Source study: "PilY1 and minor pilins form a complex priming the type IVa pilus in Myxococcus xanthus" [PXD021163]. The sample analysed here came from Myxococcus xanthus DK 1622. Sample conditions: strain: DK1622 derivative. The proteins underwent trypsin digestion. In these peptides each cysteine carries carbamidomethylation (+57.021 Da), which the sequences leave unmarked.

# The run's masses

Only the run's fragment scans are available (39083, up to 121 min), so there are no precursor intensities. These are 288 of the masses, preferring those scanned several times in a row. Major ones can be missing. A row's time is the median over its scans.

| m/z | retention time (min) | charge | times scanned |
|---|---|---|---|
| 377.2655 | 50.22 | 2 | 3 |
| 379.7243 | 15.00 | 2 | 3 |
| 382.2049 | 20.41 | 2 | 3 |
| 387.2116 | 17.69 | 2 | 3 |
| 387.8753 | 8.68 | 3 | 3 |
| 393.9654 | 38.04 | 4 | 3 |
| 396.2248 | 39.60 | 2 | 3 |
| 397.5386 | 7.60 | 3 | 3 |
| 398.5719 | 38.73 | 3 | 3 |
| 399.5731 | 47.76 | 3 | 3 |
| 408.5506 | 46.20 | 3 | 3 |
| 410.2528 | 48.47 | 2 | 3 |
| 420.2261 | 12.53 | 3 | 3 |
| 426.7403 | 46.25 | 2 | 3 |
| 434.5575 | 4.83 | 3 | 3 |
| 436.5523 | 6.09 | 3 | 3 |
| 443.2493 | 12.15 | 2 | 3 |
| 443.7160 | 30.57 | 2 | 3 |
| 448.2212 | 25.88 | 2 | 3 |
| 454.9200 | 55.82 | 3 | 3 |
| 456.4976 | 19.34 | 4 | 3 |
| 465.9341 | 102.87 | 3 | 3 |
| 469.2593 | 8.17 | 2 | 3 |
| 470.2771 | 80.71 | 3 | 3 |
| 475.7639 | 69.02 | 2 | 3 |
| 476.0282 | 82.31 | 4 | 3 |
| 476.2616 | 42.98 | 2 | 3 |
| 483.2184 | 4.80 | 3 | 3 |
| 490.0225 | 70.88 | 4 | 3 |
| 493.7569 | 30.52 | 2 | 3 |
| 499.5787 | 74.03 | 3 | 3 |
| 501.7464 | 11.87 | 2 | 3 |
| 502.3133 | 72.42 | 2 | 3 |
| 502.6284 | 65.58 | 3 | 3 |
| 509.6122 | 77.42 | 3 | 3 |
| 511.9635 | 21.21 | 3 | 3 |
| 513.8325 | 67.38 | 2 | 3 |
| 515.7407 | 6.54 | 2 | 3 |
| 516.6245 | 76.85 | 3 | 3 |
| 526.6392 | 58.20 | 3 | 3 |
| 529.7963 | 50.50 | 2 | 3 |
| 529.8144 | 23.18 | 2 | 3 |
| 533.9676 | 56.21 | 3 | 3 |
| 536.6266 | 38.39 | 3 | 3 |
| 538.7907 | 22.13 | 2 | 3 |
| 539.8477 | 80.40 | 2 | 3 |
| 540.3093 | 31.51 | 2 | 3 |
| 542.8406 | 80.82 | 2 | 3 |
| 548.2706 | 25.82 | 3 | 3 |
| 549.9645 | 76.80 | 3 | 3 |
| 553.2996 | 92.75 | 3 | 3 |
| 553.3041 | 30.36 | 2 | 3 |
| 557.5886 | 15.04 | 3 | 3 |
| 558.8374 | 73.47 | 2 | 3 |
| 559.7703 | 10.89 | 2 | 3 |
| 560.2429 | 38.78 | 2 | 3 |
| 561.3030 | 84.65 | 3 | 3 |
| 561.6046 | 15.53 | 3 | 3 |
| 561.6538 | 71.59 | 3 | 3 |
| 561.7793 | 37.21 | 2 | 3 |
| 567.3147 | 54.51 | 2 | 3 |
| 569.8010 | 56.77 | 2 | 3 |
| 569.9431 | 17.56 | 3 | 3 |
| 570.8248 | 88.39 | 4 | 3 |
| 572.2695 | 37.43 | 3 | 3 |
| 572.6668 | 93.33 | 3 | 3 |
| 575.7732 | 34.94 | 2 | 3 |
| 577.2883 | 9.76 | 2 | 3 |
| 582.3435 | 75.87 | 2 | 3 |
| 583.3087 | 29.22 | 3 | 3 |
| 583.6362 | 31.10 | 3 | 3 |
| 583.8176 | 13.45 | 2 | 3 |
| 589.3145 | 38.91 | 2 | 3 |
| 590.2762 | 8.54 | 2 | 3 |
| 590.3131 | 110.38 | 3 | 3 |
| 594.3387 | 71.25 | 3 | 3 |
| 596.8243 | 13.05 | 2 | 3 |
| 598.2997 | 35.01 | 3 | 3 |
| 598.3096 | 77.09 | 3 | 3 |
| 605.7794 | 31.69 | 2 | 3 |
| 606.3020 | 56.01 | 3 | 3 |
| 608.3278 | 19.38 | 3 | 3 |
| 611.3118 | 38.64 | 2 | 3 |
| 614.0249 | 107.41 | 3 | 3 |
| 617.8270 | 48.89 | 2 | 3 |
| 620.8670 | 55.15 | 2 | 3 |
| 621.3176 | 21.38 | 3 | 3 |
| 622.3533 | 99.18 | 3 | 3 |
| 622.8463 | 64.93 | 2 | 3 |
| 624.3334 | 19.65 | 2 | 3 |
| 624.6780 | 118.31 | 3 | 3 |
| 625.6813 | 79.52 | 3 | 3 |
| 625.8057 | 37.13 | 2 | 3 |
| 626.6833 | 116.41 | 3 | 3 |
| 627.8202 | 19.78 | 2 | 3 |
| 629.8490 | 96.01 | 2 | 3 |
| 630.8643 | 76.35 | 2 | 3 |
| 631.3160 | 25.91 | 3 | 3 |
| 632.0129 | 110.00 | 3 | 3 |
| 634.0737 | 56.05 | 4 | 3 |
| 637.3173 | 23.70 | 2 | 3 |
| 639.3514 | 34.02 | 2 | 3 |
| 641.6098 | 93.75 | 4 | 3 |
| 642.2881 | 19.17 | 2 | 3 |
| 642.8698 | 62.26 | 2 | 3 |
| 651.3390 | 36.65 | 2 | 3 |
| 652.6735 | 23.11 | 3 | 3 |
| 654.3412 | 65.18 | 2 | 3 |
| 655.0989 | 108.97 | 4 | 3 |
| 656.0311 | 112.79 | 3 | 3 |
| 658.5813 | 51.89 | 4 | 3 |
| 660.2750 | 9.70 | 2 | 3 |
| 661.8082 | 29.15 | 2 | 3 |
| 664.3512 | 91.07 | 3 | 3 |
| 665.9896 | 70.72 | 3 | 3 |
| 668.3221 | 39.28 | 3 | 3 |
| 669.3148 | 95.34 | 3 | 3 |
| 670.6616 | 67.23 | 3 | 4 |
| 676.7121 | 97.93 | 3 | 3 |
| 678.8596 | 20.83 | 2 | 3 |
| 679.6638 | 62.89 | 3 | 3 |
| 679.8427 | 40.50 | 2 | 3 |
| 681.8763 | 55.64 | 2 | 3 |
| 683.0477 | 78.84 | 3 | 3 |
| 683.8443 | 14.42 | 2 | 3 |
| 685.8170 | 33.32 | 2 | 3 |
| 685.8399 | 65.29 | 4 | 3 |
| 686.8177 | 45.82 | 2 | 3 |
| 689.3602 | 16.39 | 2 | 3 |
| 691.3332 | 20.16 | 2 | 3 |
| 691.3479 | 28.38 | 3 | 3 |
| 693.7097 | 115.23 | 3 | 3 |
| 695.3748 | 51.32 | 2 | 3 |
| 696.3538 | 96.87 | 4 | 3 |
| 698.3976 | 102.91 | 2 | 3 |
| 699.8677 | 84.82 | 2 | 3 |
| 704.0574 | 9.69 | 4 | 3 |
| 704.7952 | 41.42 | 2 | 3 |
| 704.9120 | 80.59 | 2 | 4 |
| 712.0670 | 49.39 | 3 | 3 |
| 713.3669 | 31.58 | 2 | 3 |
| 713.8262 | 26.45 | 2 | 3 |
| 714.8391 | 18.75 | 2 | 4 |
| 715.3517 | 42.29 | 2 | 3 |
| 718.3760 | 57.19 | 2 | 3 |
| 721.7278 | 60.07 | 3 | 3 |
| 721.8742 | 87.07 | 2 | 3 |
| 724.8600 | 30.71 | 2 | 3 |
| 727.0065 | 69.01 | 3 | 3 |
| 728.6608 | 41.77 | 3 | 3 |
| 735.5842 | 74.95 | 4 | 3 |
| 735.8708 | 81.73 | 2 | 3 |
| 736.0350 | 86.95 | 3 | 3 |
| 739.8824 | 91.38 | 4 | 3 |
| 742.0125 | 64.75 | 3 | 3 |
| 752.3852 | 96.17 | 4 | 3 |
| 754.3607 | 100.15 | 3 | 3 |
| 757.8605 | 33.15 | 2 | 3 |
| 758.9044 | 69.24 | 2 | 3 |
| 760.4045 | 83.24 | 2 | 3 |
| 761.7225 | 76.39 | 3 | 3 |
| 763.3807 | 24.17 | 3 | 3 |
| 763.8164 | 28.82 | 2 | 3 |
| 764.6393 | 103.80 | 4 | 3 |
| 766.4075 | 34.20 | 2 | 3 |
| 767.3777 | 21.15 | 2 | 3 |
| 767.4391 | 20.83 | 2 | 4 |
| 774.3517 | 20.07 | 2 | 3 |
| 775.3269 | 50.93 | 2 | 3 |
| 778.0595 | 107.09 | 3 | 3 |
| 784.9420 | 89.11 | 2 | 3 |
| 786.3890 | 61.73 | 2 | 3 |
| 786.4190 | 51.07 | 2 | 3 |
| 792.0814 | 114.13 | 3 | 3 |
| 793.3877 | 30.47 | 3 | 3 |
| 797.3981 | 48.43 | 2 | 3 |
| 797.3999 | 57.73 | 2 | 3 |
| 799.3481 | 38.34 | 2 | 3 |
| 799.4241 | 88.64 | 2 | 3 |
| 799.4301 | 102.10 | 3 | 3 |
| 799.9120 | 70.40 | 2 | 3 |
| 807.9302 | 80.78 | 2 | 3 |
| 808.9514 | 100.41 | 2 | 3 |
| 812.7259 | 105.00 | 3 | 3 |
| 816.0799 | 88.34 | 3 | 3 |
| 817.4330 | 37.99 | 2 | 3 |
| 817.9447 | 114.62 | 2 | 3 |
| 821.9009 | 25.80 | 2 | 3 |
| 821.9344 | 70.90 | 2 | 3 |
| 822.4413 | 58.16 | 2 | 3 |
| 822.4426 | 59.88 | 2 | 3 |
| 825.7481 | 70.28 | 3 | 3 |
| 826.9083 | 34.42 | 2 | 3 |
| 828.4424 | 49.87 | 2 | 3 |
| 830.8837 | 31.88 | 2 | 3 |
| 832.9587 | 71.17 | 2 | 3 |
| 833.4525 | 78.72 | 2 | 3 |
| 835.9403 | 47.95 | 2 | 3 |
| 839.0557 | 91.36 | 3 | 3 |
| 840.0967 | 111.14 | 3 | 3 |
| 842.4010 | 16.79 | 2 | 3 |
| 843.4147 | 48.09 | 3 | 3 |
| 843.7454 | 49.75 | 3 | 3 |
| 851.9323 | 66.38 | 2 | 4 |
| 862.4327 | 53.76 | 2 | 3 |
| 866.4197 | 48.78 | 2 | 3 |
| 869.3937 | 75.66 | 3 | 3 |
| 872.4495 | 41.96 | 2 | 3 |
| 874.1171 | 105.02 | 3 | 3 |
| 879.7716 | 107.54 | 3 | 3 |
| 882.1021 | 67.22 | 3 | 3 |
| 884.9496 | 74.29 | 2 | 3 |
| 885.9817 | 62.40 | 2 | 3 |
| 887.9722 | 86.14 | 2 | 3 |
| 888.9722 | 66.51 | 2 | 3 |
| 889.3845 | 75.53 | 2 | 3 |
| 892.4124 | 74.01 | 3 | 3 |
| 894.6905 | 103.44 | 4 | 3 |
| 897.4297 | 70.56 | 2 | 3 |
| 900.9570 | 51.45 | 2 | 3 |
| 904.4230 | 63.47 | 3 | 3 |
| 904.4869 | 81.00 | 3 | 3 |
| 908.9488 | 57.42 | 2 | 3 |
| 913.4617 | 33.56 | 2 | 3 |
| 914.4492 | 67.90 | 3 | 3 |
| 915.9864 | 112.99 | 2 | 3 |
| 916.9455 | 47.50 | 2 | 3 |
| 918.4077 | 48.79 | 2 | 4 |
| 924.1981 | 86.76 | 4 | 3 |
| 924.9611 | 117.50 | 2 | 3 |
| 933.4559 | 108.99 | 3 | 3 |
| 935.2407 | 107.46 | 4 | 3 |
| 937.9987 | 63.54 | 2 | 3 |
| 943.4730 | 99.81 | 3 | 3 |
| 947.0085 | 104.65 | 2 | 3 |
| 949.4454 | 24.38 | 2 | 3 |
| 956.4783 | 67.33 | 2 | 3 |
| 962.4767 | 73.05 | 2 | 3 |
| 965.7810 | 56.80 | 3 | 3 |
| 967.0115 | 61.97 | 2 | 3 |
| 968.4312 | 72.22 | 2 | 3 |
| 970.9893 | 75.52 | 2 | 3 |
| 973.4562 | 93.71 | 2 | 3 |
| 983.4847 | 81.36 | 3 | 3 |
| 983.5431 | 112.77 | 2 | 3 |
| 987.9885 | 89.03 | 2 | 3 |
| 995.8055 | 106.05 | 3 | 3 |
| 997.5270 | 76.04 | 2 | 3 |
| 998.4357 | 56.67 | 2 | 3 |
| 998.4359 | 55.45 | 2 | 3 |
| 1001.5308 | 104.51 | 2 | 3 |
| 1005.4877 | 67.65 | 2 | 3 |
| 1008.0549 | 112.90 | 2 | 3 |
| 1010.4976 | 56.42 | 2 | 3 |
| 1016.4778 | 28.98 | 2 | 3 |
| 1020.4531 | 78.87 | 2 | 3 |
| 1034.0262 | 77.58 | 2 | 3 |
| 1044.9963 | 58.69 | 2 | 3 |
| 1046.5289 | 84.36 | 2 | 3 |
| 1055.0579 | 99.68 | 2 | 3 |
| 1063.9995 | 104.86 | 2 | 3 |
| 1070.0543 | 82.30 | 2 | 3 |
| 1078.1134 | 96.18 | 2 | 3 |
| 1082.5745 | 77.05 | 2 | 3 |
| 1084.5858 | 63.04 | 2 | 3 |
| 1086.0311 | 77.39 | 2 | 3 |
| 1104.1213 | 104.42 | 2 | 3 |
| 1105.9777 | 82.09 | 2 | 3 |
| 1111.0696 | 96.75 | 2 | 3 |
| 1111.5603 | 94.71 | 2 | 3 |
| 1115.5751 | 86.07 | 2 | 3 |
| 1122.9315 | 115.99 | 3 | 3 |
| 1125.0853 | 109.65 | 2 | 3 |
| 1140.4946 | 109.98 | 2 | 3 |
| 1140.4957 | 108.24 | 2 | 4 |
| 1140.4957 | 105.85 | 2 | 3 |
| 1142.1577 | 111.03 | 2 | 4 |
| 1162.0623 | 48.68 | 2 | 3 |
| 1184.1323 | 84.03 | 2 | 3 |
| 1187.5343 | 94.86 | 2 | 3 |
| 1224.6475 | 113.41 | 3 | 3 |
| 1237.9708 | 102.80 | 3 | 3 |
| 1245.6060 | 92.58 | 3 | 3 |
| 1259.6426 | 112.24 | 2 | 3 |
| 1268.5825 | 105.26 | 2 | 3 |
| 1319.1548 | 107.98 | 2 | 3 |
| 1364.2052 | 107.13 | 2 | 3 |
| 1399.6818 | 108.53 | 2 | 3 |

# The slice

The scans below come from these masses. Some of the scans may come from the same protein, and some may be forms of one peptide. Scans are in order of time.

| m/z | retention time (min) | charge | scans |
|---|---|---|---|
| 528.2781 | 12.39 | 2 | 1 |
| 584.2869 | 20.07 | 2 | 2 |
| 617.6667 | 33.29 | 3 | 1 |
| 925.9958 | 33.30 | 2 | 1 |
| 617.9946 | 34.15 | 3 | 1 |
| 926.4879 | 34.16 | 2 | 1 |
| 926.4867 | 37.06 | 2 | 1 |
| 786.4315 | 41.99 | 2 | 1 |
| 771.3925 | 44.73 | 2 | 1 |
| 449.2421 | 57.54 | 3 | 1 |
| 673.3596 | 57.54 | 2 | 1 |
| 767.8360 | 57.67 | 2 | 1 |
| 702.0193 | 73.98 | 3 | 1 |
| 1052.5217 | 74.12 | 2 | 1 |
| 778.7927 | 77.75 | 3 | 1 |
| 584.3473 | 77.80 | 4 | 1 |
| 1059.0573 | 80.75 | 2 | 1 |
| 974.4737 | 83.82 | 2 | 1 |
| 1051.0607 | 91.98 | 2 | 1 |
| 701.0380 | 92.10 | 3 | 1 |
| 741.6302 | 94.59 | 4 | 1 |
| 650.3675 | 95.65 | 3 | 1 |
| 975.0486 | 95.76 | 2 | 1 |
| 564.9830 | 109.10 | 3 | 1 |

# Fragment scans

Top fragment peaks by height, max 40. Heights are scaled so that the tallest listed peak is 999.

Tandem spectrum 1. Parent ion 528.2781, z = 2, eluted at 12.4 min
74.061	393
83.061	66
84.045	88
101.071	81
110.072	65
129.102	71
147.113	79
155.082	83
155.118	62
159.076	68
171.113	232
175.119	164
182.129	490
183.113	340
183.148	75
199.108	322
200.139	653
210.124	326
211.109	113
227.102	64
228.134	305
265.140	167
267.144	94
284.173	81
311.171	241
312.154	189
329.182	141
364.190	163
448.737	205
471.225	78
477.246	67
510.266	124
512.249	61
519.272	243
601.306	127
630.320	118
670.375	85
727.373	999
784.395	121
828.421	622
Best match: QVTPTPAGER
How sure: 99%
From: Transcriptional regulator, LysR family (MXAN_1402, Q1DCG4)
Peak assignments:
- 74.061: Imm-T
- 84.045: Imm-E-H2O
- 101.071: a1
- 171.113: internal-TP-CO
- 175.119: y1
- 199.108: internal-TP
- 200.139: a2
- 210.124: b2-H2O
- 211.109: b2-NH3
- 228.134: b2
- 265.140: y5(2+)
- 311.171: b3-H2O
- 312.154: b3-NH3
- 329.182: b3
- 364.190: y7(2+)
- 512.249: y5-NH3
- 519.272: precursor-H2O(2+)
- 630.320: y6
- 727.373: y7
- 828.421: y8

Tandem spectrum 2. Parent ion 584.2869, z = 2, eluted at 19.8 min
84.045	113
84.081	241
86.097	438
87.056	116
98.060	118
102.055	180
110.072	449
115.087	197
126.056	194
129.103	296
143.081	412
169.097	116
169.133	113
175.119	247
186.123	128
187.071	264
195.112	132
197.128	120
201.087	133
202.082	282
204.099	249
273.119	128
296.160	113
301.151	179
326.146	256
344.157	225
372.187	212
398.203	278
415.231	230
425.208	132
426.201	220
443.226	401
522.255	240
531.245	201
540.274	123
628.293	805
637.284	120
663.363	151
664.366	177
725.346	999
Best match: AASNVPPPTENA
How sure: 99%
From: Transcriptional regulator, LysR family (MXAN_1402, Q1DCG4)
Peak assignments:
- 84.045: Imm-E-H2O
- 87.056: Imm-N
- 102.055: Imm-E
- 115.087: a2
- 143.081: b2
- 169.133: internal-VP-CO
- 187.071: y2-NH3
- 195.112: internal-PP
- 197.128: internal-VP
- 202.082: internal-SN
- 204.099: y2
- 273.119: internal-ASN
- 296.160: internal-PPT
- 301.151: internal-SNV
- 326.146: b4-H2O
- 344.157: b4
- 372.187: internal-ASNV
- 398.203: internal-SNVP
- 415.231: a5
- 426.201: b5-NH3
- 443.226: b5
- 522.255: internal-PPPTE
- 531.245: y5
- 540.274: b6
- 628.293: y6
- 725.346: y7

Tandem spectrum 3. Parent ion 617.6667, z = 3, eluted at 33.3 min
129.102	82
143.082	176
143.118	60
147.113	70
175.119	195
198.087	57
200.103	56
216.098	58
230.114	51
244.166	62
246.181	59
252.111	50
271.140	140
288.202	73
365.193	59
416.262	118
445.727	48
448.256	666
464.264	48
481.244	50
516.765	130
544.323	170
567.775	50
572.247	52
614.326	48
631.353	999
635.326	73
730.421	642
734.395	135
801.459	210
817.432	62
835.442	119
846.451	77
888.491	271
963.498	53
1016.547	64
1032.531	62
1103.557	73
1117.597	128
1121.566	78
Best match: AAQLNHVTQSAVSQQIR
How sure: 99%
From: Transcriptional regulator, LysR family (MXAN_1402, Q1DCG4)
Peak assignments:
- 143.082: b2
- 175.119: y1
- 198.087: internal-QS-H2O
- 200.103: internal-AQ
- 216.098: internal-QS
- 230.114: internal-TQ
- 252.111: internal-NH
- 271.140: b3
- 288.202: y2
- 365.193: internal-LNH
- 416.262: y3
- 464.264: internal-LNHV
- 481.244: b5-NH3
- 516.765: b10-H2O(2+)
- 544.323: y4
- 614.326: y5-NH3
- 631.353: y5
- 635.326: b6
- 730.421: y6
- 734.395: b7
- 801.459: y7
- 817.432: b8-H2O
- 835.442: b8
- 846.451: y15-NH3(2+)
- 888.491: y8
- 963.498: b9
- 1016.547: y9
- 1032.531: b10-H2O
- 1103.557: b11-H2O
- 1117.597: y10
- 1121.566: b11

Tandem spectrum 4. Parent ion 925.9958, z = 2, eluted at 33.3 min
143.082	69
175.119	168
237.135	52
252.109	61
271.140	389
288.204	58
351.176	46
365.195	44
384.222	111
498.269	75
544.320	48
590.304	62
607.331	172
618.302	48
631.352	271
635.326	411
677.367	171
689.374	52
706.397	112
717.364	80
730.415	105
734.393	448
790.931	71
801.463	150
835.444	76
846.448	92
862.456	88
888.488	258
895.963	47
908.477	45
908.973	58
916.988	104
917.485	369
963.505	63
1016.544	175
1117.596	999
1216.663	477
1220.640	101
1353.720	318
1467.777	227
The same neutral mass as scan 3, at another charge and at about the same time. Shared peaks include that scan's y2, y4, y5, y6, y7, y8, y9 and y10.
Best match: AAQLNHVTQSAVSQQIR
How sure: 99%
From: Transcriptional regulator, LysR family (MXAN_1402, Q1DCG4)
Peak assignments:
- 143.082: b2
- 175.119: y1
- 237.135: internal-HV
- 252.109: internal-NH
- 271.140: b3
- 288.204: y2
- 351.176: internal-NHV
- 365.195: internal-LNH
- 384.222: b4
- 498.269: b5
- 544.320: y4
- 607.331: a6
- 618.302: b6-NH3
- 631.352: y5
- 635.326: b6
- 677.367: y12(2+)
- 706.397: a7
- 717.364: b7-NH3
- 730.415: y6
- 734.393: b7
- 790.931: y14(2+)
- 801.463: y7
- 835.444: b8
- 846.448: y15-NH3(2+)
- 888.488: y8
- 916.988: precursor-H2O(2+)
- 917.485: precursor-NH3(2+)
- 963.505: b9
- 1016.544: y9
- 1117.596: y10
- 1216.663: y11
- 1220.640: b12
- 1353.720: y12
- 1467.777: y13

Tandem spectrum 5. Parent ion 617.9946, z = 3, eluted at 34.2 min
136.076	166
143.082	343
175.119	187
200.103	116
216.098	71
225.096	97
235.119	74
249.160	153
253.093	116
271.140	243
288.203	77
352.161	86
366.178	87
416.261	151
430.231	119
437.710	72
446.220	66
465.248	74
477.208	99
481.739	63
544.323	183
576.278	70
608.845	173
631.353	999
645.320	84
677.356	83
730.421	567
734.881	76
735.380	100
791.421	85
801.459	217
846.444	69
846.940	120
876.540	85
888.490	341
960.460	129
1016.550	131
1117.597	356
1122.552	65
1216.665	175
Relative to scan 3, this peptide measures about 0.98 Da heavier. The peaks in common include that scan's y3, y4, y5, y6, y7, y8, y9 and y10. Moved by the same mass: scan 3's b7 to 735.380, b11 to 1122.552.
Best match: AAQLN(deam)HVTQSAVSQQIR
How sure: 98%
From: Transcriptional regulator, LysR family (MXAN_1402, Q1DCG4)
Peak assignments:
- 143.082: b2
- 175.119: y1
- 200.103: internal-AQ
- 216.098: internal-QS
- 225.096: internal-N(deam)H-CO
- 253.093: internal-N(deam)H
- 271.140: b3
- 288.203: y2
- 352.161: internal-N(deam)HV
- 366.178: internal-LN(deam)H
- 416.261: y3
- 465.248: internal-LN(deam)HV
- 544.323: y4
- 631.353: y5
- 730.421: y6
- 734.881: y13(2+)
- 735.380: b7
- 791.421: y14(2+)
- 801.459: y7
- 846.444: y15-H2O(2+)
- 846.940: y15-NH3(2+)
- 888.490: y8
- 1016.550: y9
- 1117.597: y10
- 1122.552: b11
- 1216.665: y11

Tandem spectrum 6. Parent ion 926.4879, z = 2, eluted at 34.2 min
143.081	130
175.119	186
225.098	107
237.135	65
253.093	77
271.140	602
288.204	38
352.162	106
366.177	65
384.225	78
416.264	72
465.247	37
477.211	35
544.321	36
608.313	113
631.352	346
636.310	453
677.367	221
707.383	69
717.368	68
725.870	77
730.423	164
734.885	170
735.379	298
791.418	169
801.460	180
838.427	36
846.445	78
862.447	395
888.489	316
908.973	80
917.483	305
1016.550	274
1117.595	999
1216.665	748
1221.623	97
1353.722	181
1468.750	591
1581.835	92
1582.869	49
Same neutral mass as scan 5, at another charge and at about the same time. Shared peaks include that scan's y6, y7, y8, y9, y10, y11, y13(2+) and y14(2+).
Best match: AAQLN(deam)HVTQSAVSQQIR
How sure: 99%
From: Transcriptional regulator, LysR family (MXAN_1402, Q1DCG4)
Peak assignments:
- 143.081: b2
- 175.119: y1
- 225.098: internal-N(deam)H-CO
- 237.135: internal-HV
- 253.093: internal-N(deam)H
- 271.140: b3
- 288.204: y2
- 352.162: internal-N(deam)HV
- 366.177: internal-LN(deam)H
- 384.225: b4
- 416.264: y3
- 465.247: internal-LN(deam)HV
- 544.321: y4
- 608.313: a6
- 631.352: y5
- 636.310: b6
- 677.367: y12(2+)
- 707.383: a7
- 717.368: b7-H2O
- 725.870: y13-H2O(2+)
- 730.423: y6
- 734.885: y13(2+)
- 735.379: b7
- 791.418: y14(2+)
- 801.460: y7
- 846.445: y15-H2O(2+)
- 888.489: y8
- 917.483: precursor-H2O(2+)
- 1016.550: y9
- 1117.595: y10
- 1216.665: y11
- 1221.623: b12
- 1353.722: y12
- 1468.750: y13
- 1581.835: y14

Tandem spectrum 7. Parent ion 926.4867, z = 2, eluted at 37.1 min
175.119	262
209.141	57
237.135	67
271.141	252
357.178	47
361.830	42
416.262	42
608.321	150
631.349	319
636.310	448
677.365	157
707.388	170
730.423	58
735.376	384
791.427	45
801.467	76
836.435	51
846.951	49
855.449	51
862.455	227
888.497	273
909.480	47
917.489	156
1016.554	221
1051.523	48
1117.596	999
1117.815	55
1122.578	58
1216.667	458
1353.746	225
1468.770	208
Same precursor as scan 6, but 3 min later. Recurring here: scan 6's y8, y9, y10, y11, y12, y12(2+), y13 and y14(2+).
Best match: AAQLN(deam)HVTQSAVSQQIR
How sure: 98%
From: Transcriptional regulator, LysR family (MXAN_1402, Q1DCG4)
Peak assignments:
- 175.119: y1
- 209.141: internal-HV-CO
- 237.135: internal-HV
- 271.141: b3
- 357.178: internal-QLN(deam)
- 416.262: y3
- 631.349: y5
- 636.310: b6
- 677.365: y12(2+)
- 707.388: a7
- 730.423: y6
- 735.376: b7
- 791.427: y14(2+)
- 801.467: y7
- 836.435: b8
- 846.951: y15-NH3(2+)
- 855.449: y15(2+)
- 888.497: y8
- 917.489: precursor-H2O(2+)
- 1016.554: y9
- 1051.523: b10
- 1117.596: y10
- 1216.667: y11
- 1353.746: y12
- 1468.770: y13

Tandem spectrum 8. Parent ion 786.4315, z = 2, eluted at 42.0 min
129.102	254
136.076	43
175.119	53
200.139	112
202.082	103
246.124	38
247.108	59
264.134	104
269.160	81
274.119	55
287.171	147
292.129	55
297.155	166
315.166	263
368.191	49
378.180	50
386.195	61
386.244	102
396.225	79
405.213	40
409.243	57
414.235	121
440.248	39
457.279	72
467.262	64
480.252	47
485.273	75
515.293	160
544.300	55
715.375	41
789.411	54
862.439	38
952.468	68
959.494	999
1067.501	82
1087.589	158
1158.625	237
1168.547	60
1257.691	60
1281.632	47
Best match: GGSLVAKPFAEGPVSR
How sure: 99%
From: Transcriptional regulator, LysR family (MXAN_1402, Q1DCG4)
Peak assignments:
- 175.119: y1
- 200.139: internal-AK
- 202.082: b3
- 287.171: a4
- 297.155: b4-H2O
- 315.166: b4
- 396.225: b5-H2O
- 414.235: b5
- 457.279: a6
- 467.262: b6-H2O
- 480.252: y9(2+)
- 485.273: b6
- 515.293: y5
- 544.300: y10(2+)
- 715.375: y7
- 862.439: y8
- 959.494: y9
- 1087.589: y10
- 1158.625: y11
- 1257.691: y12

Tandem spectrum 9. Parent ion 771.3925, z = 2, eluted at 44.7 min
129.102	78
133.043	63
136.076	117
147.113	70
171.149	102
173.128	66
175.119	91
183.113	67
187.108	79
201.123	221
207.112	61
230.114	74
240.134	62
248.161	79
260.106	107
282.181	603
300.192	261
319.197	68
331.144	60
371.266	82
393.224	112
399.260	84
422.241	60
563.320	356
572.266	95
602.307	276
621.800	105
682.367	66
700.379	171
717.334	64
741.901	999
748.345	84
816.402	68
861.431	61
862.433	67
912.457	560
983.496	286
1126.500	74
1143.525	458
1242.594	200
Best match: LSVVCAPDHPFATK
How sure: 99%
From: Transcriptional regulator, LysR family (MXAN_1402, Q1DCG4)
Peak assignments:
- 129.102: y1-H2O
- 133.043: Imm-C(cam)
- 147.113: y1
- 173.128: a2
- 183.113: b2-H2O
- 187.108: internal-SV
- 201.123: b2
- 248.161: y2
- 260.106: internal-VC
- 282.181: b3-H2O
- 300.192: b3
- 319.197: y3
- 331.144: internal-VCA
- 371.266: a4
- 399.260: b4
- 563.320: y5
- 572.266: y10(2+)
- 621.800: y11(2+)
- 682.367: y6-H2O
- 700.379: y6
- 912.457: y8
- 983.496: y9
- 1126.500: y10-NH3
- 1143.525: y10
- 1242.594: y11

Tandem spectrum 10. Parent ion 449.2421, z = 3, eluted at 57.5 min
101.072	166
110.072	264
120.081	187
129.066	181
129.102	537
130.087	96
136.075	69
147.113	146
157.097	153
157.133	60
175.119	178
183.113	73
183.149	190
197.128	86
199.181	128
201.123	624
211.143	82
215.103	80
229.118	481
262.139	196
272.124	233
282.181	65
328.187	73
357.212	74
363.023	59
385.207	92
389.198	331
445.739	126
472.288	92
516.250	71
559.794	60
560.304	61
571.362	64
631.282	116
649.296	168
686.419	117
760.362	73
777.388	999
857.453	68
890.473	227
Best match: AGVDILPFRDDK
How sure: 99%
From: Transcriptional regulator, LysR family (MXAN_1402, Q1DCG4)
Peak assignments:
- 101.072: a2
- 120.081: Imm-F
- 129.066: b2
- 129.102: y1-H2O
- 130.087: y1-NH3
- 147.113: y1
- 157.097: internal-GV
- 183.149: internal-LP-CO
- 201.123: internal-DI-CO
- 211.143: internal-LP
- 215.103: internal-VD
- 229.118: internal-DI
- 262.139: y2
- 272.124: internal-GVD
- 328.187: internal-VDI
- 385.207: internal-GVDI
- 389.198: y6(2+)
- 445.739: y7(2+)
- 559.794: y9(2+)
- 631.282: internal-PFRDD
- 760.362: y6-NH3
- 777.388: y6
- 890.473: y7

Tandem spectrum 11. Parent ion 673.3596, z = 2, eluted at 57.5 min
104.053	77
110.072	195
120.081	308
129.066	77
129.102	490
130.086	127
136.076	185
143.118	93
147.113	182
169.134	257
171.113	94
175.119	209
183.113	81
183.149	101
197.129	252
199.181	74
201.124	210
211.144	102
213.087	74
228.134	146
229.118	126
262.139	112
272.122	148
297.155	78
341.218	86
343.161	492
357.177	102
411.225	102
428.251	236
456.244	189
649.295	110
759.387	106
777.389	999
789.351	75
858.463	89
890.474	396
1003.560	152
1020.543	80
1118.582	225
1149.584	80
The same neutral mass as scan 10, at another charge and at about the same time. Shared peaks include that scan's b2, y1, y2, y6 and y7.
Best match: AGVDILPFRDDK
How sure: 99%
From: Transcriptional regulator, LysR family (MXAN_1402, Q1DCG4)
Peak assignments:
- 120.081: Imm-F
- 129.066: b2
- 129.102: y1-H2O
- 130.086: y1-NH3
- 147.113: y1
- 183.149: internal-LP-CO
- 201.124: internal-DI-CO
- 211.144: internal-LP
- 228.134: b3
- 229.118: internal-DI
- 262.139: y2
- 272.122: internal-GVD
- 343.161: b4
- 428.251: a5
- 456.244: b5
- 777.389: y6
- 890.474: y7
- 1003.560: y8
- 1118.582: y9

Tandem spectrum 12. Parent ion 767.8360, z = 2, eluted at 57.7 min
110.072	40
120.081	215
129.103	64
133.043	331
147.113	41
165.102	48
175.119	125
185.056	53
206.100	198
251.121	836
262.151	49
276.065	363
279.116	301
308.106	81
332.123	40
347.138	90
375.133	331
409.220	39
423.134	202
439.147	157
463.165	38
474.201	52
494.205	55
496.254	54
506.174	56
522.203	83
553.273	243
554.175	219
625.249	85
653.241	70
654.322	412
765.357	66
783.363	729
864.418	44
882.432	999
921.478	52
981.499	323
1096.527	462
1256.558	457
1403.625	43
Best match: MFCDVVETGSFSR
How sure: 99%
From: Transcriptional regulator, LysR family (MXAN_1402, Q1DCG4)
Peak assignments:
- 120.081: Imm-F
- 133.043: Imm-C(cam)
- 175.119: y1
- 251.121: a2
- 262.151: y2
- 276.065: internal-CD
- 279.116: b2
- 308.106: internal-FC
- 375.133: internal-CDV
- 409.220: y3
- 423.134: internal-FCD
- 439.147: b3
- 474.201: internal-CDVV
- 496.254: y4
- 522.203: internal-FCDV
- 553.273: y5
- 554.175: b4
- 625.249: a5
- 653.241: b5
- 654.322: y6
- 765.357: y7-H2O
- 783.363: y7
- 864.418: y8-H2O
- 882.432: y8
- 981.499: y9
- 1096.527: y10
- 1256.558: y11
- 1403.625: y12

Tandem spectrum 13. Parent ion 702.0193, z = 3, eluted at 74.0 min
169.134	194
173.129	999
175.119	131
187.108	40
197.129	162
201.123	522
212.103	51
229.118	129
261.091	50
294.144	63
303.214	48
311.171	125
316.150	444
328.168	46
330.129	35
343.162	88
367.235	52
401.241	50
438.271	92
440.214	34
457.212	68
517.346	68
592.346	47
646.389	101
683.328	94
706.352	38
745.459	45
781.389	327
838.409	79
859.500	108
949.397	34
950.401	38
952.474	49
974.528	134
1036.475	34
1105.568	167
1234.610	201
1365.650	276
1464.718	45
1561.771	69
Best match: SIDINPVMEMDNVETIKR
How sure: 99%
From: Transcriptional regulator, LysR family (MXAN_1402, Q1DCG4)
Peak assignments:
- 169.134: internal-PV-CO
- 173.129: a2
- 175.119: y1
- 197.129: internal-PV
- 201.123: b2
- 212.103: internal-NP
- 229.118: internal-ID
- 261.091: internal-ME
- 303.214: y2
- 311.171: internal-NPV
- 316.150: b3
- 328.168: internal-PVM
- 343.162: internal-DIN
- 440.214: internal-DINP
- 457.212: internal-PVME
- 517.346: y4
- 646.389: y5
- 683.328: y11(2+)
- 745.459: y6
- 781.389: y13(2+)
- 838.409: y14(2+)
- 859.500: y7
- 952.474: y16(2+)
- 974.528: y8
- 1105.568: y9
- 1234.610: y10
- 1365.650: y11
- 1464.718: y12
- 1561.771: y13

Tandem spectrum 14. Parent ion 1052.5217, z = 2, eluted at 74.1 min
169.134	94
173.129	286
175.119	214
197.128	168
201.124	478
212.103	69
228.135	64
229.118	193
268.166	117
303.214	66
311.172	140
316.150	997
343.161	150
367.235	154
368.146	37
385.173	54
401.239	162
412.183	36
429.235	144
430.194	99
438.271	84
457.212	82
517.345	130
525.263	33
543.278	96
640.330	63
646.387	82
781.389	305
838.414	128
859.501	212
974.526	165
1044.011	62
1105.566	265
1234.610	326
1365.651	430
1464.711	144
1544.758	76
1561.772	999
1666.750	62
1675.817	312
The same neutral mass as scan 13, at another charge and at about the same time. Shared peaks include that scan's y8, y9, y10, y11, y12, y13, y13(2+) and y14(2+).
Best match: SIDINPVMEMDNVETIKR
How sure: 99%
From: Transcriptional regulator, LysR family (MXAN_1402, Q1DCG4)
Peak assignments:
- 169.134: internal-PV-CO
- 173.129: a2
- 175.119: y1
- 197.128: internal-PV
- 201.124: b2
- 212.103: internal-NP
- 228.135: internal-IN
- 229.118: internal-ID
- 303.214: y2
- 311.172: internal-NPV
- 316.150: b3
- 343.161: internal-DIN
- 401.239: a4
- 429.235: b4
- 457.212: internal-PVME
- 517.345: y4
- 525.263: b5-H2O
- 543.278: b5
- 640.330: b6
- 646.387: y5
- 781.389: y13(2+)
- 838.414: y14(2+)
- 859.501: y7
- 974.526: y8
- 1044.011: precursor-NH3(2+)
- 1105.566: y9
- 1234.610: y10
- 1365.651: y11
- 1464.711: y12
- 1544.758: y13-NH3
- 1561.772: y13
- 1675.817: y14

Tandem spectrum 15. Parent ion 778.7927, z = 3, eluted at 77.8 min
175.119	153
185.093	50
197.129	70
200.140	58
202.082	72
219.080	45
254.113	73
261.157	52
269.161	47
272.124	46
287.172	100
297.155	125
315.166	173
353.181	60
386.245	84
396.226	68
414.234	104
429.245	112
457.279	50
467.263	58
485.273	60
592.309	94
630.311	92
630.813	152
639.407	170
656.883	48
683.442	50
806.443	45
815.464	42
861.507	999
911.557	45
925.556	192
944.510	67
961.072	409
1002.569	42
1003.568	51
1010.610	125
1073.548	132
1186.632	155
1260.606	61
Relative to scan 8, the neutral mass is about 762.51 Da heavier. Recurring here: scan 8's b3, b4, b5, b6 and y1. Moved by the same mass, divided by the ion's charge: that scan's y9(2+) to 861.507 (y16(2+) here), y10(2+) to 925.556 (y17(2+) here).
Best match: GGSLVAKPFAEGPVSRPIGLLIR
How sure: 90%
From: Transcriptional regulator, LysR family (MXAN_1402, Q1DCG4)
Peak assignments:
- 175.119: y1
- 197.129: internal-PV
- 200.140: internal-AK
- 202.082: b3
- 287.172: a4
- 297.155: b4-H2O
- 315.166: b4
- 396.226: b5-H2O
- 414.234: b5
- 429.245: b9(2+)
- 457.279: a6
- 467.263: b6-H2O
- 485.273: b6
- 639.407: y12(2+)
- 861.507: y16(2+)
- 925.556: y17(2+)
- 961.072: y18(2+)
- 1010.610: y19(2+)

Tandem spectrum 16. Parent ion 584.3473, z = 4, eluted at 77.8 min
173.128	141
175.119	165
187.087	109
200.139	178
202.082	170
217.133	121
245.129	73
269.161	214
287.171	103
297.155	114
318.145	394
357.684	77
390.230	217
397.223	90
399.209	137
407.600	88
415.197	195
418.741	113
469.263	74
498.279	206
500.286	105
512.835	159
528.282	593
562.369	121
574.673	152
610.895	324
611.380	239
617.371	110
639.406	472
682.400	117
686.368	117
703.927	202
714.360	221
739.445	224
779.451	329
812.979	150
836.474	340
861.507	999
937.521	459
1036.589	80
Same neutral mass as scan 15, in a different charge state and at about the same time. Recurring here: that scan's b3, y1, y12(2+) and y16(2+).
Best match: GGSLVAKPFAEGPVSRPIGLLIR
How sure: 99%
From: Transcriptional regulator, LysR family (MXAN_1402, Q1DCG4)
Peak assignments:
- 175.119: y1
- 200.139: internal-AK
- 202.082: b3
- 217.133: internal-PF-CO
- 245.129: internal-PF
- 297.155: b4-H2O
- 407.600: y11(3+)
- 512.835: y9(2+)
- 562.369: y10(2+)
- 574.673: y16(3+)
- 610.895: y11(2+)
- 617.371: y17(3+)
- 639.406: y12(2+)
- 703.927: y13(2+)
- 739.445: y14(2+)
- 812.979: y15(2+)
- 861.507: y16(2+)

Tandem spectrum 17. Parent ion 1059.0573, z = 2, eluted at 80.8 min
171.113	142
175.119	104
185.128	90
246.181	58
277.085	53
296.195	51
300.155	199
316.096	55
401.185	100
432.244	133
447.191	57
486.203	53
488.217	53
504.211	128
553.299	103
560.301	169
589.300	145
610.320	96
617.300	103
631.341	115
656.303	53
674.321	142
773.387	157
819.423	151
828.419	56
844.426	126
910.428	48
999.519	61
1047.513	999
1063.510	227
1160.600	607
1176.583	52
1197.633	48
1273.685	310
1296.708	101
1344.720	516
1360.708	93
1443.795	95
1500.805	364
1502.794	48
Best match: AVEM(ox)GLGVAILPMSTAQGEVK
How sure: 99%
From: Transcriptional regulator, LysR family (MXAN_1402, Q1DCG4)
Peak assignments:
- 171.113: b2
- 185.128: internal-AI
- 246.181: y2
- 277.085: internal-EM(ox)
- 300.155: b3
- 432.244: y4
- 447.191: b4
- 486.203: b5-H2O
- 488.217: internal-PMSTA
- 504.211: b5
- 553.299: b6-CH4SO
- 560.301: y5
- 589.300: a6
- 610.320: b7-CH4SO
- 617.300: b6
- 631.341: y6
- 656.303: b7-H2O
- 674.321: b7
- 773.387: b8
- 819.423: y8
- 844.426: b9
- 1047.513: y10
- 1160.600: y11
- 1273.685: y12
- 1344.720: y13
- 1443.795: y14
- 1500.805: y15

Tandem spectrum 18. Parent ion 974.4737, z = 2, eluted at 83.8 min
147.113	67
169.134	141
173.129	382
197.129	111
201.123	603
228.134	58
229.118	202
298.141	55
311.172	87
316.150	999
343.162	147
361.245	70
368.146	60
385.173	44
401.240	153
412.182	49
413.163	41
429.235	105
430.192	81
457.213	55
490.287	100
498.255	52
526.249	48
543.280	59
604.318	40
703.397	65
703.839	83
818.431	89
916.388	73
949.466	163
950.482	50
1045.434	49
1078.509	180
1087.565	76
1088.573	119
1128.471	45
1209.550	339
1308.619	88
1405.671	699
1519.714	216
Compared with scan 14, this peptide measures about 156.10 Da lighter. Recurring here: that scan's b2, b3, b4 and b5. Shifted by that mass: that scan's y2 to 147.113 (y1 here), y4 to 361.245 (y3 here), y5 to 490.287 (y4 here), y7 to 703.397 (y6 here), y8 to 818.431 (y7 here).
Best match: SIDINPVMEMDNVETIK
How sure: 99%
From: Transcriptional regulator, LysR family (MXAN_1402, Q1DCG4)
Peak assignments:
- 147.113: y1
- 169.134: internal-PV-CO
- 173.129: a2
- 197.129: internal-PV
- 201.123: b2
- 228.134: internal-IN
- 229.118: internal-ID
- 298.141: b3-H2O
- 311.172: internal-NPV
- 316.150: b3
- 343.162: internal-DIN
- 361.245: y3
- 401.240: a4
- 429.235: b4
- 457.213: internal-PVME
- 490.287: y4
- 526.249: b5-NH3
- 543.280: b5
- 703.397: y6
- 818.431: y7
- 949.466: y8
- 1078.509: y9
- 1209.550: y10
- 1308.619: y11
- 1405.671: y12
- 1519.714: y13

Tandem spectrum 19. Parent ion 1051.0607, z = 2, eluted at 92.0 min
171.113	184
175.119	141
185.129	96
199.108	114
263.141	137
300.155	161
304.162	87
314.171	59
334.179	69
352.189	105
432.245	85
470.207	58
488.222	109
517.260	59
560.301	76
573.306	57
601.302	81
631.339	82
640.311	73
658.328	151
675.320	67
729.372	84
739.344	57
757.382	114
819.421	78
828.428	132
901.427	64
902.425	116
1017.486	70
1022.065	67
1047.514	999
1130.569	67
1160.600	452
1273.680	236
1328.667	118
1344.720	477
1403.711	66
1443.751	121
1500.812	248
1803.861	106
Relative to scan 17, the neutral mass is about 15.99 Da lighter. Recurring here: scan 17's y5, y6, y8, y10, y11, y12, y13 and y15. Shifted by that mass: that scan's b5 to 488.222, b6 to 601.302, b7 to 658.328, b9 to 828.428.
Best match: AVEMGLGVAILPMSTAQGEVK
How sure: 99%
From: Transcriptional regulator, LysR family (MXAN_1402, Q1DCG4)
Peak assignments:
- 171.113: b2
- 185.129: internal-AI
- 300.155: b3
- 432.245: y4
- 470.207: b5-H2O
- 488.222: b5
- 560.301: y5
- 573.306: a6
- 601.302: b6
- 631.339: y6
- 640.311: b7-H2O
- 658.328: b7
- 819.421: y8
- 828.428: b9
- 1047.514: y10
- 1160.600: y11
- 1273.680: y12
- 1344.720: y13
- 1500.812: y15

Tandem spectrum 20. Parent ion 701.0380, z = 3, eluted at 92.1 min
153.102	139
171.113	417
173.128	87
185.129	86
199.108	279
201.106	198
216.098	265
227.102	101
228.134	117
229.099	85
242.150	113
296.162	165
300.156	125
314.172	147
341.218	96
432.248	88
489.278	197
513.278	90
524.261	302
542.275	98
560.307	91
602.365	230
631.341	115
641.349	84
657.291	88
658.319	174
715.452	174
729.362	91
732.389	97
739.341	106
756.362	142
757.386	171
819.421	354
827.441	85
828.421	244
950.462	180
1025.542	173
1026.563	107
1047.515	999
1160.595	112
The same neutral mass as scan 19, in a different charge state and at about the same time. Shared peaks include that scan's b3, b7, y4, y5, y6, y8, y10 and y11.
Best match: AVEMGLGVAILPMSTAQGEVK
How sure: 99%
From: Transcriptional regulator, LysR family (MXAN_1402, Q1DCG4)
Peak assignments:
- 153.102: b2-H2O
- 171.113: b2
- 185.129: internal-AI
- 201.106: internal-PM-CO
- 228.134: internal-GLG
- 229.099: internal-PM
- 300.156: b3
- 341.218: internal-LGVA
- 432.248: y4
- 524.261: y10(2+)
- 560.307: y5
- 631.341: y6
- 658.319: b7
- 732.389: y7
- 757.386: b8
- 819.421: y8
- 827.441: y17-NH3(2+)
- 950.462: y9
- 1047.515: y10
- 1160.595: y11

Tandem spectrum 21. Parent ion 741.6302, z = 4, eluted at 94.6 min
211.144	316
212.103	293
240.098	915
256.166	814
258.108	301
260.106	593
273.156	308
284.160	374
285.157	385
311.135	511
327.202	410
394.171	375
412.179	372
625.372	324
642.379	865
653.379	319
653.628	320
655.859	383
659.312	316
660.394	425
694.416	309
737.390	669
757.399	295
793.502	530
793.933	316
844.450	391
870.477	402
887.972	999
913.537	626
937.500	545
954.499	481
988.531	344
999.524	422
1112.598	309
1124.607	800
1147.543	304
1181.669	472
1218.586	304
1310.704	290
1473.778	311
Best match: EQATEVAGTTTVSTIYSVGLHELNSVQK selected as M+1
How sure: 90%
From: Transcriptional regulator, LysR family (MXAN_1402, Q1DCG4)
Peak assignments:
- 240.098: b2-H2O
- 258.108: b2
- 311.135: b3-H2O
- 412.179: b4-H2O
- 655.859: y12(2+)
- 737.390: y13(2+)
- 793.933: y14(2+)
- 844.450: y15(2+)
- 887.972: y16(2+)
- 937.500: y17(2+)
- 954.499: y8
- 1124.607: y10
- 1310.704: y12
- 1473.778: y13

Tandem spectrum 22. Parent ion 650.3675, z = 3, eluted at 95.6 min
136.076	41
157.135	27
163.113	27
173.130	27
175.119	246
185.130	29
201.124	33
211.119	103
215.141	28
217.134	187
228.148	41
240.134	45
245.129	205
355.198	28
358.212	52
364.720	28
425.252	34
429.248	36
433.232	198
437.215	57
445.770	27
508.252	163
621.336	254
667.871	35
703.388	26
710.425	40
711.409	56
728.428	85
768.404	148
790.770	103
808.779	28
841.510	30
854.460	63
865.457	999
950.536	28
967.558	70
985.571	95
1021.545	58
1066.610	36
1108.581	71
Best match: QKVSLTALSGVPFIAFDR
How sure: 99%
From: Transcriptional regulator, LysR family (MXAN_1402, Q1DCG4)
Peak assignments:
- 157.135: internal-AL-CO
- 173.130: internal-SL-CO
- 175.119: y1
- 185.130: internal-AL
- 201.124: internal-SL
- 215.141: internal-LT
- 217.134: internal-PF-CO
- 240.134: b2-NH3
- 245.129: internal-PF
- 358.212: internal-PFI
- 364.720: b7(2+)
- 425.252: b4-H2O
- 429.248: internal-PFIA
- 433.232: y7(2+)
- 437.215: y3
- 508.252: y4
- 621.336: y5
- 710.425: b7-H2O
- 711.409: b7-NH3
- 728.428: b7
- 768.404: y6
- 841.510: b8
- 865.457: y7
- 967.558: b10-H2O
- 985.571: b10
- 1021.545: y9
- 1108.581: y10

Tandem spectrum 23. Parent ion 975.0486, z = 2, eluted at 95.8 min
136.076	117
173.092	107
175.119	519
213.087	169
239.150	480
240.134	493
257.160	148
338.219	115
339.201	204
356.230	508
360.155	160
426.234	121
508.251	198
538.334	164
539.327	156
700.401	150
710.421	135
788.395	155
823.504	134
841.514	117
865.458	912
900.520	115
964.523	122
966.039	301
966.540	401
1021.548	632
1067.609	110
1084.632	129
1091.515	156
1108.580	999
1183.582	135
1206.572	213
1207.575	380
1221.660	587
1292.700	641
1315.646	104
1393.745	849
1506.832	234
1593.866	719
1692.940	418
The same neutral mass as scan 22, in a different charge state and at about the same time. Shared peaks include scan 22's b8, y1, y4, y7, y9 and y10.
Best match: QKVSLTALSGVPFIAFDR
How sure: 99%
From: Transcriptional regulator, LysR family (MXAN_1402, Q1DCG4)
Peak assignments:
- 173.092: internal-TA
- 175.119: y1
- 239.150: b2-H2O
- 240.134: b2-NH3
- 257.160: b2
- 338.219: b3-H2O
- 339.201: b3-NH3
- 356.230: b3
- 426.234: b4-NH3
- 508.251: y4
- 538.334: b5-H2O
- 710.421: b7-H2O
- 823.504: b8-H2O
- 841.514: b8
- 865.458: y7
- 964.523: y8
- 966.039: precursor-H2O(2+)
- 966.540: precursor-NH3(2+)
- 1021.548: y9
- 1067.609: b11-NH3
- 1084.632: b11
- 1108.580: y10
- 1221.660: y11
- 1292.700: y12
- 1393.745: y13
- 1506.832: y14
- 1593.866: y15
- 1692.940: y16

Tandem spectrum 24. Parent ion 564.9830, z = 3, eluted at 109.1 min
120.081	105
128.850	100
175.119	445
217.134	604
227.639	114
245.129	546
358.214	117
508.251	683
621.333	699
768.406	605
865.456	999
Against scan 22, the neutral mass is about 256.15 Da lighter. Recurring here: scan 22's y1, y4, y5, y6 and y7.
Best match: VSLTALSGVPFIAFDR
How sure: 90%
From: Transcriptional regulator, LysR family (MXAN_1402, Q1DCG4)
Peak assignments:
- 120.081: Imm-F
- 175.119: y1
- 217.134: internal-PF-CO
- 245.129: internal-PF
- 358.214: internal-PFI
- 508.251: y4
- 621.333: y5
- 768.406: y6
- 865.456: y7

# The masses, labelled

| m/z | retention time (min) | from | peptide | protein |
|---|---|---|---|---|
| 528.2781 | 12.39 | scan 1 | QVTPTPAGER | Transcriptional regulator, LysR family (Q1DCG4) |
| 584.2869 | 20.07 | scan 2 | AASNVPPPTENA | Transcriptional regulator, LysR family (Q1DCG4) |
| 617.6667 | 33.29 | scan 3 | AAQLNHVTQSAVSQQIR | Transcriptional regulator, LysR family (Q1DCG4) |
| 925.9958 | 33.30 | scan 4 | AAQLNHVTQSAVSQQIR | Transcriptional regulator, LysR family (Q1DCG4) |
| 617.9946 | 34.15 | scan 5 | AAQLN(deam)HVTQSAVSQQIR | Transcriptional regulator, LysR family (Q1DCG4) |
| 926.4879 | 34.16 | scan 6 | AAQLN(deam)HVTQSAVSQQIR | Transcriptional regulator, LysR family (Q1DCG4) |
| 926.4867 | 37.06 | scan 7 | AAQLN(deam)HVTQSAVSQQIR | Transcriptional regulator, LysR family (Q1DCG4) |
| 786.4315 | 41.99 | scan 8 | GGSLVAKPFAEGPVSR | Transcriptional regulator, LysR family (Q1DCG4) |
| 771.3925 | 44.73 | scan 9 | LSVVCAPDHPFATK | Transcriptional regulator, LysR family (Q1DCG4) |
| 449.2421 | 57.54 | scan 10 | AGVDILPFRDDK | Transcriptional regulator, LysR family (Q1DCG4) |
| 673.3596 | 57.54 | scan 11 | AGVDILPFRDDK | Transcriptional regulator, LysR family (Q1DCG4) |
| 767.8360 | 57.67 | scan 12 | MFCDVVETGSFSR | Transcriptional regulator, LysR family (Q1DCG4) |
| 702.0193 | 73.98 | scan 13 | SIDINPVMEMDNVETIKR | Transcriptional regulator, LysR family (Q1DCG4) |
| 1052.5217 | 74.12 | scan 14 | SIDINPVMEMDNVETIKR | Transcriptional regulator, LysR family (Q1DCG4) |
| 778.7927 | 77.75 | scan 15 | GGSLVAKPFAEGPVSRPIGLLIR | Transcriptional regulator, LysR family (Q1DCG4) |
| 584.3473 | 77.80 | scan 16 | GGSLVAKPFAEGPVSRPIGLLIR | Transcriptional regulator, LysR family (Q1DCG4) |
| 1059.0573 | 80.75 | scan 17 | AVEM(ox)GLGVAILPMSTAQGEVK | Transcriptional regulator, LysR family (Q1DCG4) |
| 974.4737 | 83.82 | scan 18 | SIDINPVMEMDNVETIK | Transcriptional regulator, LysR family (Q1DCG4) |
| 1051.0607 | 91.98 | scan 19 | AVEMGLGVAILPMSTAQGEVK | Transcriptional regulator, LysR family (Q1DCG4) |
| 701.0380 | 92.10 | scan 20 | AVEMGLGVAILPMSTAQGEVK | Transcriptional regulator, LysR family (Q1DCG4) |
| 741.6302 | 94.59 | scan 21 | EQATEVAGTTTVSTIYSVGLHELNSVQK selected as M+1 | Transcriptional regulator, LysR family (Q1DCG4) |
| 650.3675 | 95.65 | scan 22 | QKVSLTALSGVPFIAFDR | Transcriptional regulator, LysR family (Q1DCG4) |
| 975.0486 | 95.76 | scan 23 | QKVSLTALSGVPFIAFDR | Transcriptional regulator, LysR family (Q1DCG4) |
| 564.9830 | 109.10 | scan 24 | VSLTALSGVPFIAFDR | Transcriptional regulator, LysR family (Q1DCG4) |

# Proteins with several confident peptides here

- Scans 1, 2, 3, 4, 5, 6, 7, 8, 9, 10, 11, 12, 13, 14, 15, 16, 17, 18, 19, 20, 21, 22, 23 and 24: 14 peptides of Transcriptional regulator, LysR family (MXAN_1402, Q1DCG4). These scans cover residues 8-37, 54-63, 84-111, 153-196, 212-273 and 291-302 of its 302 residues.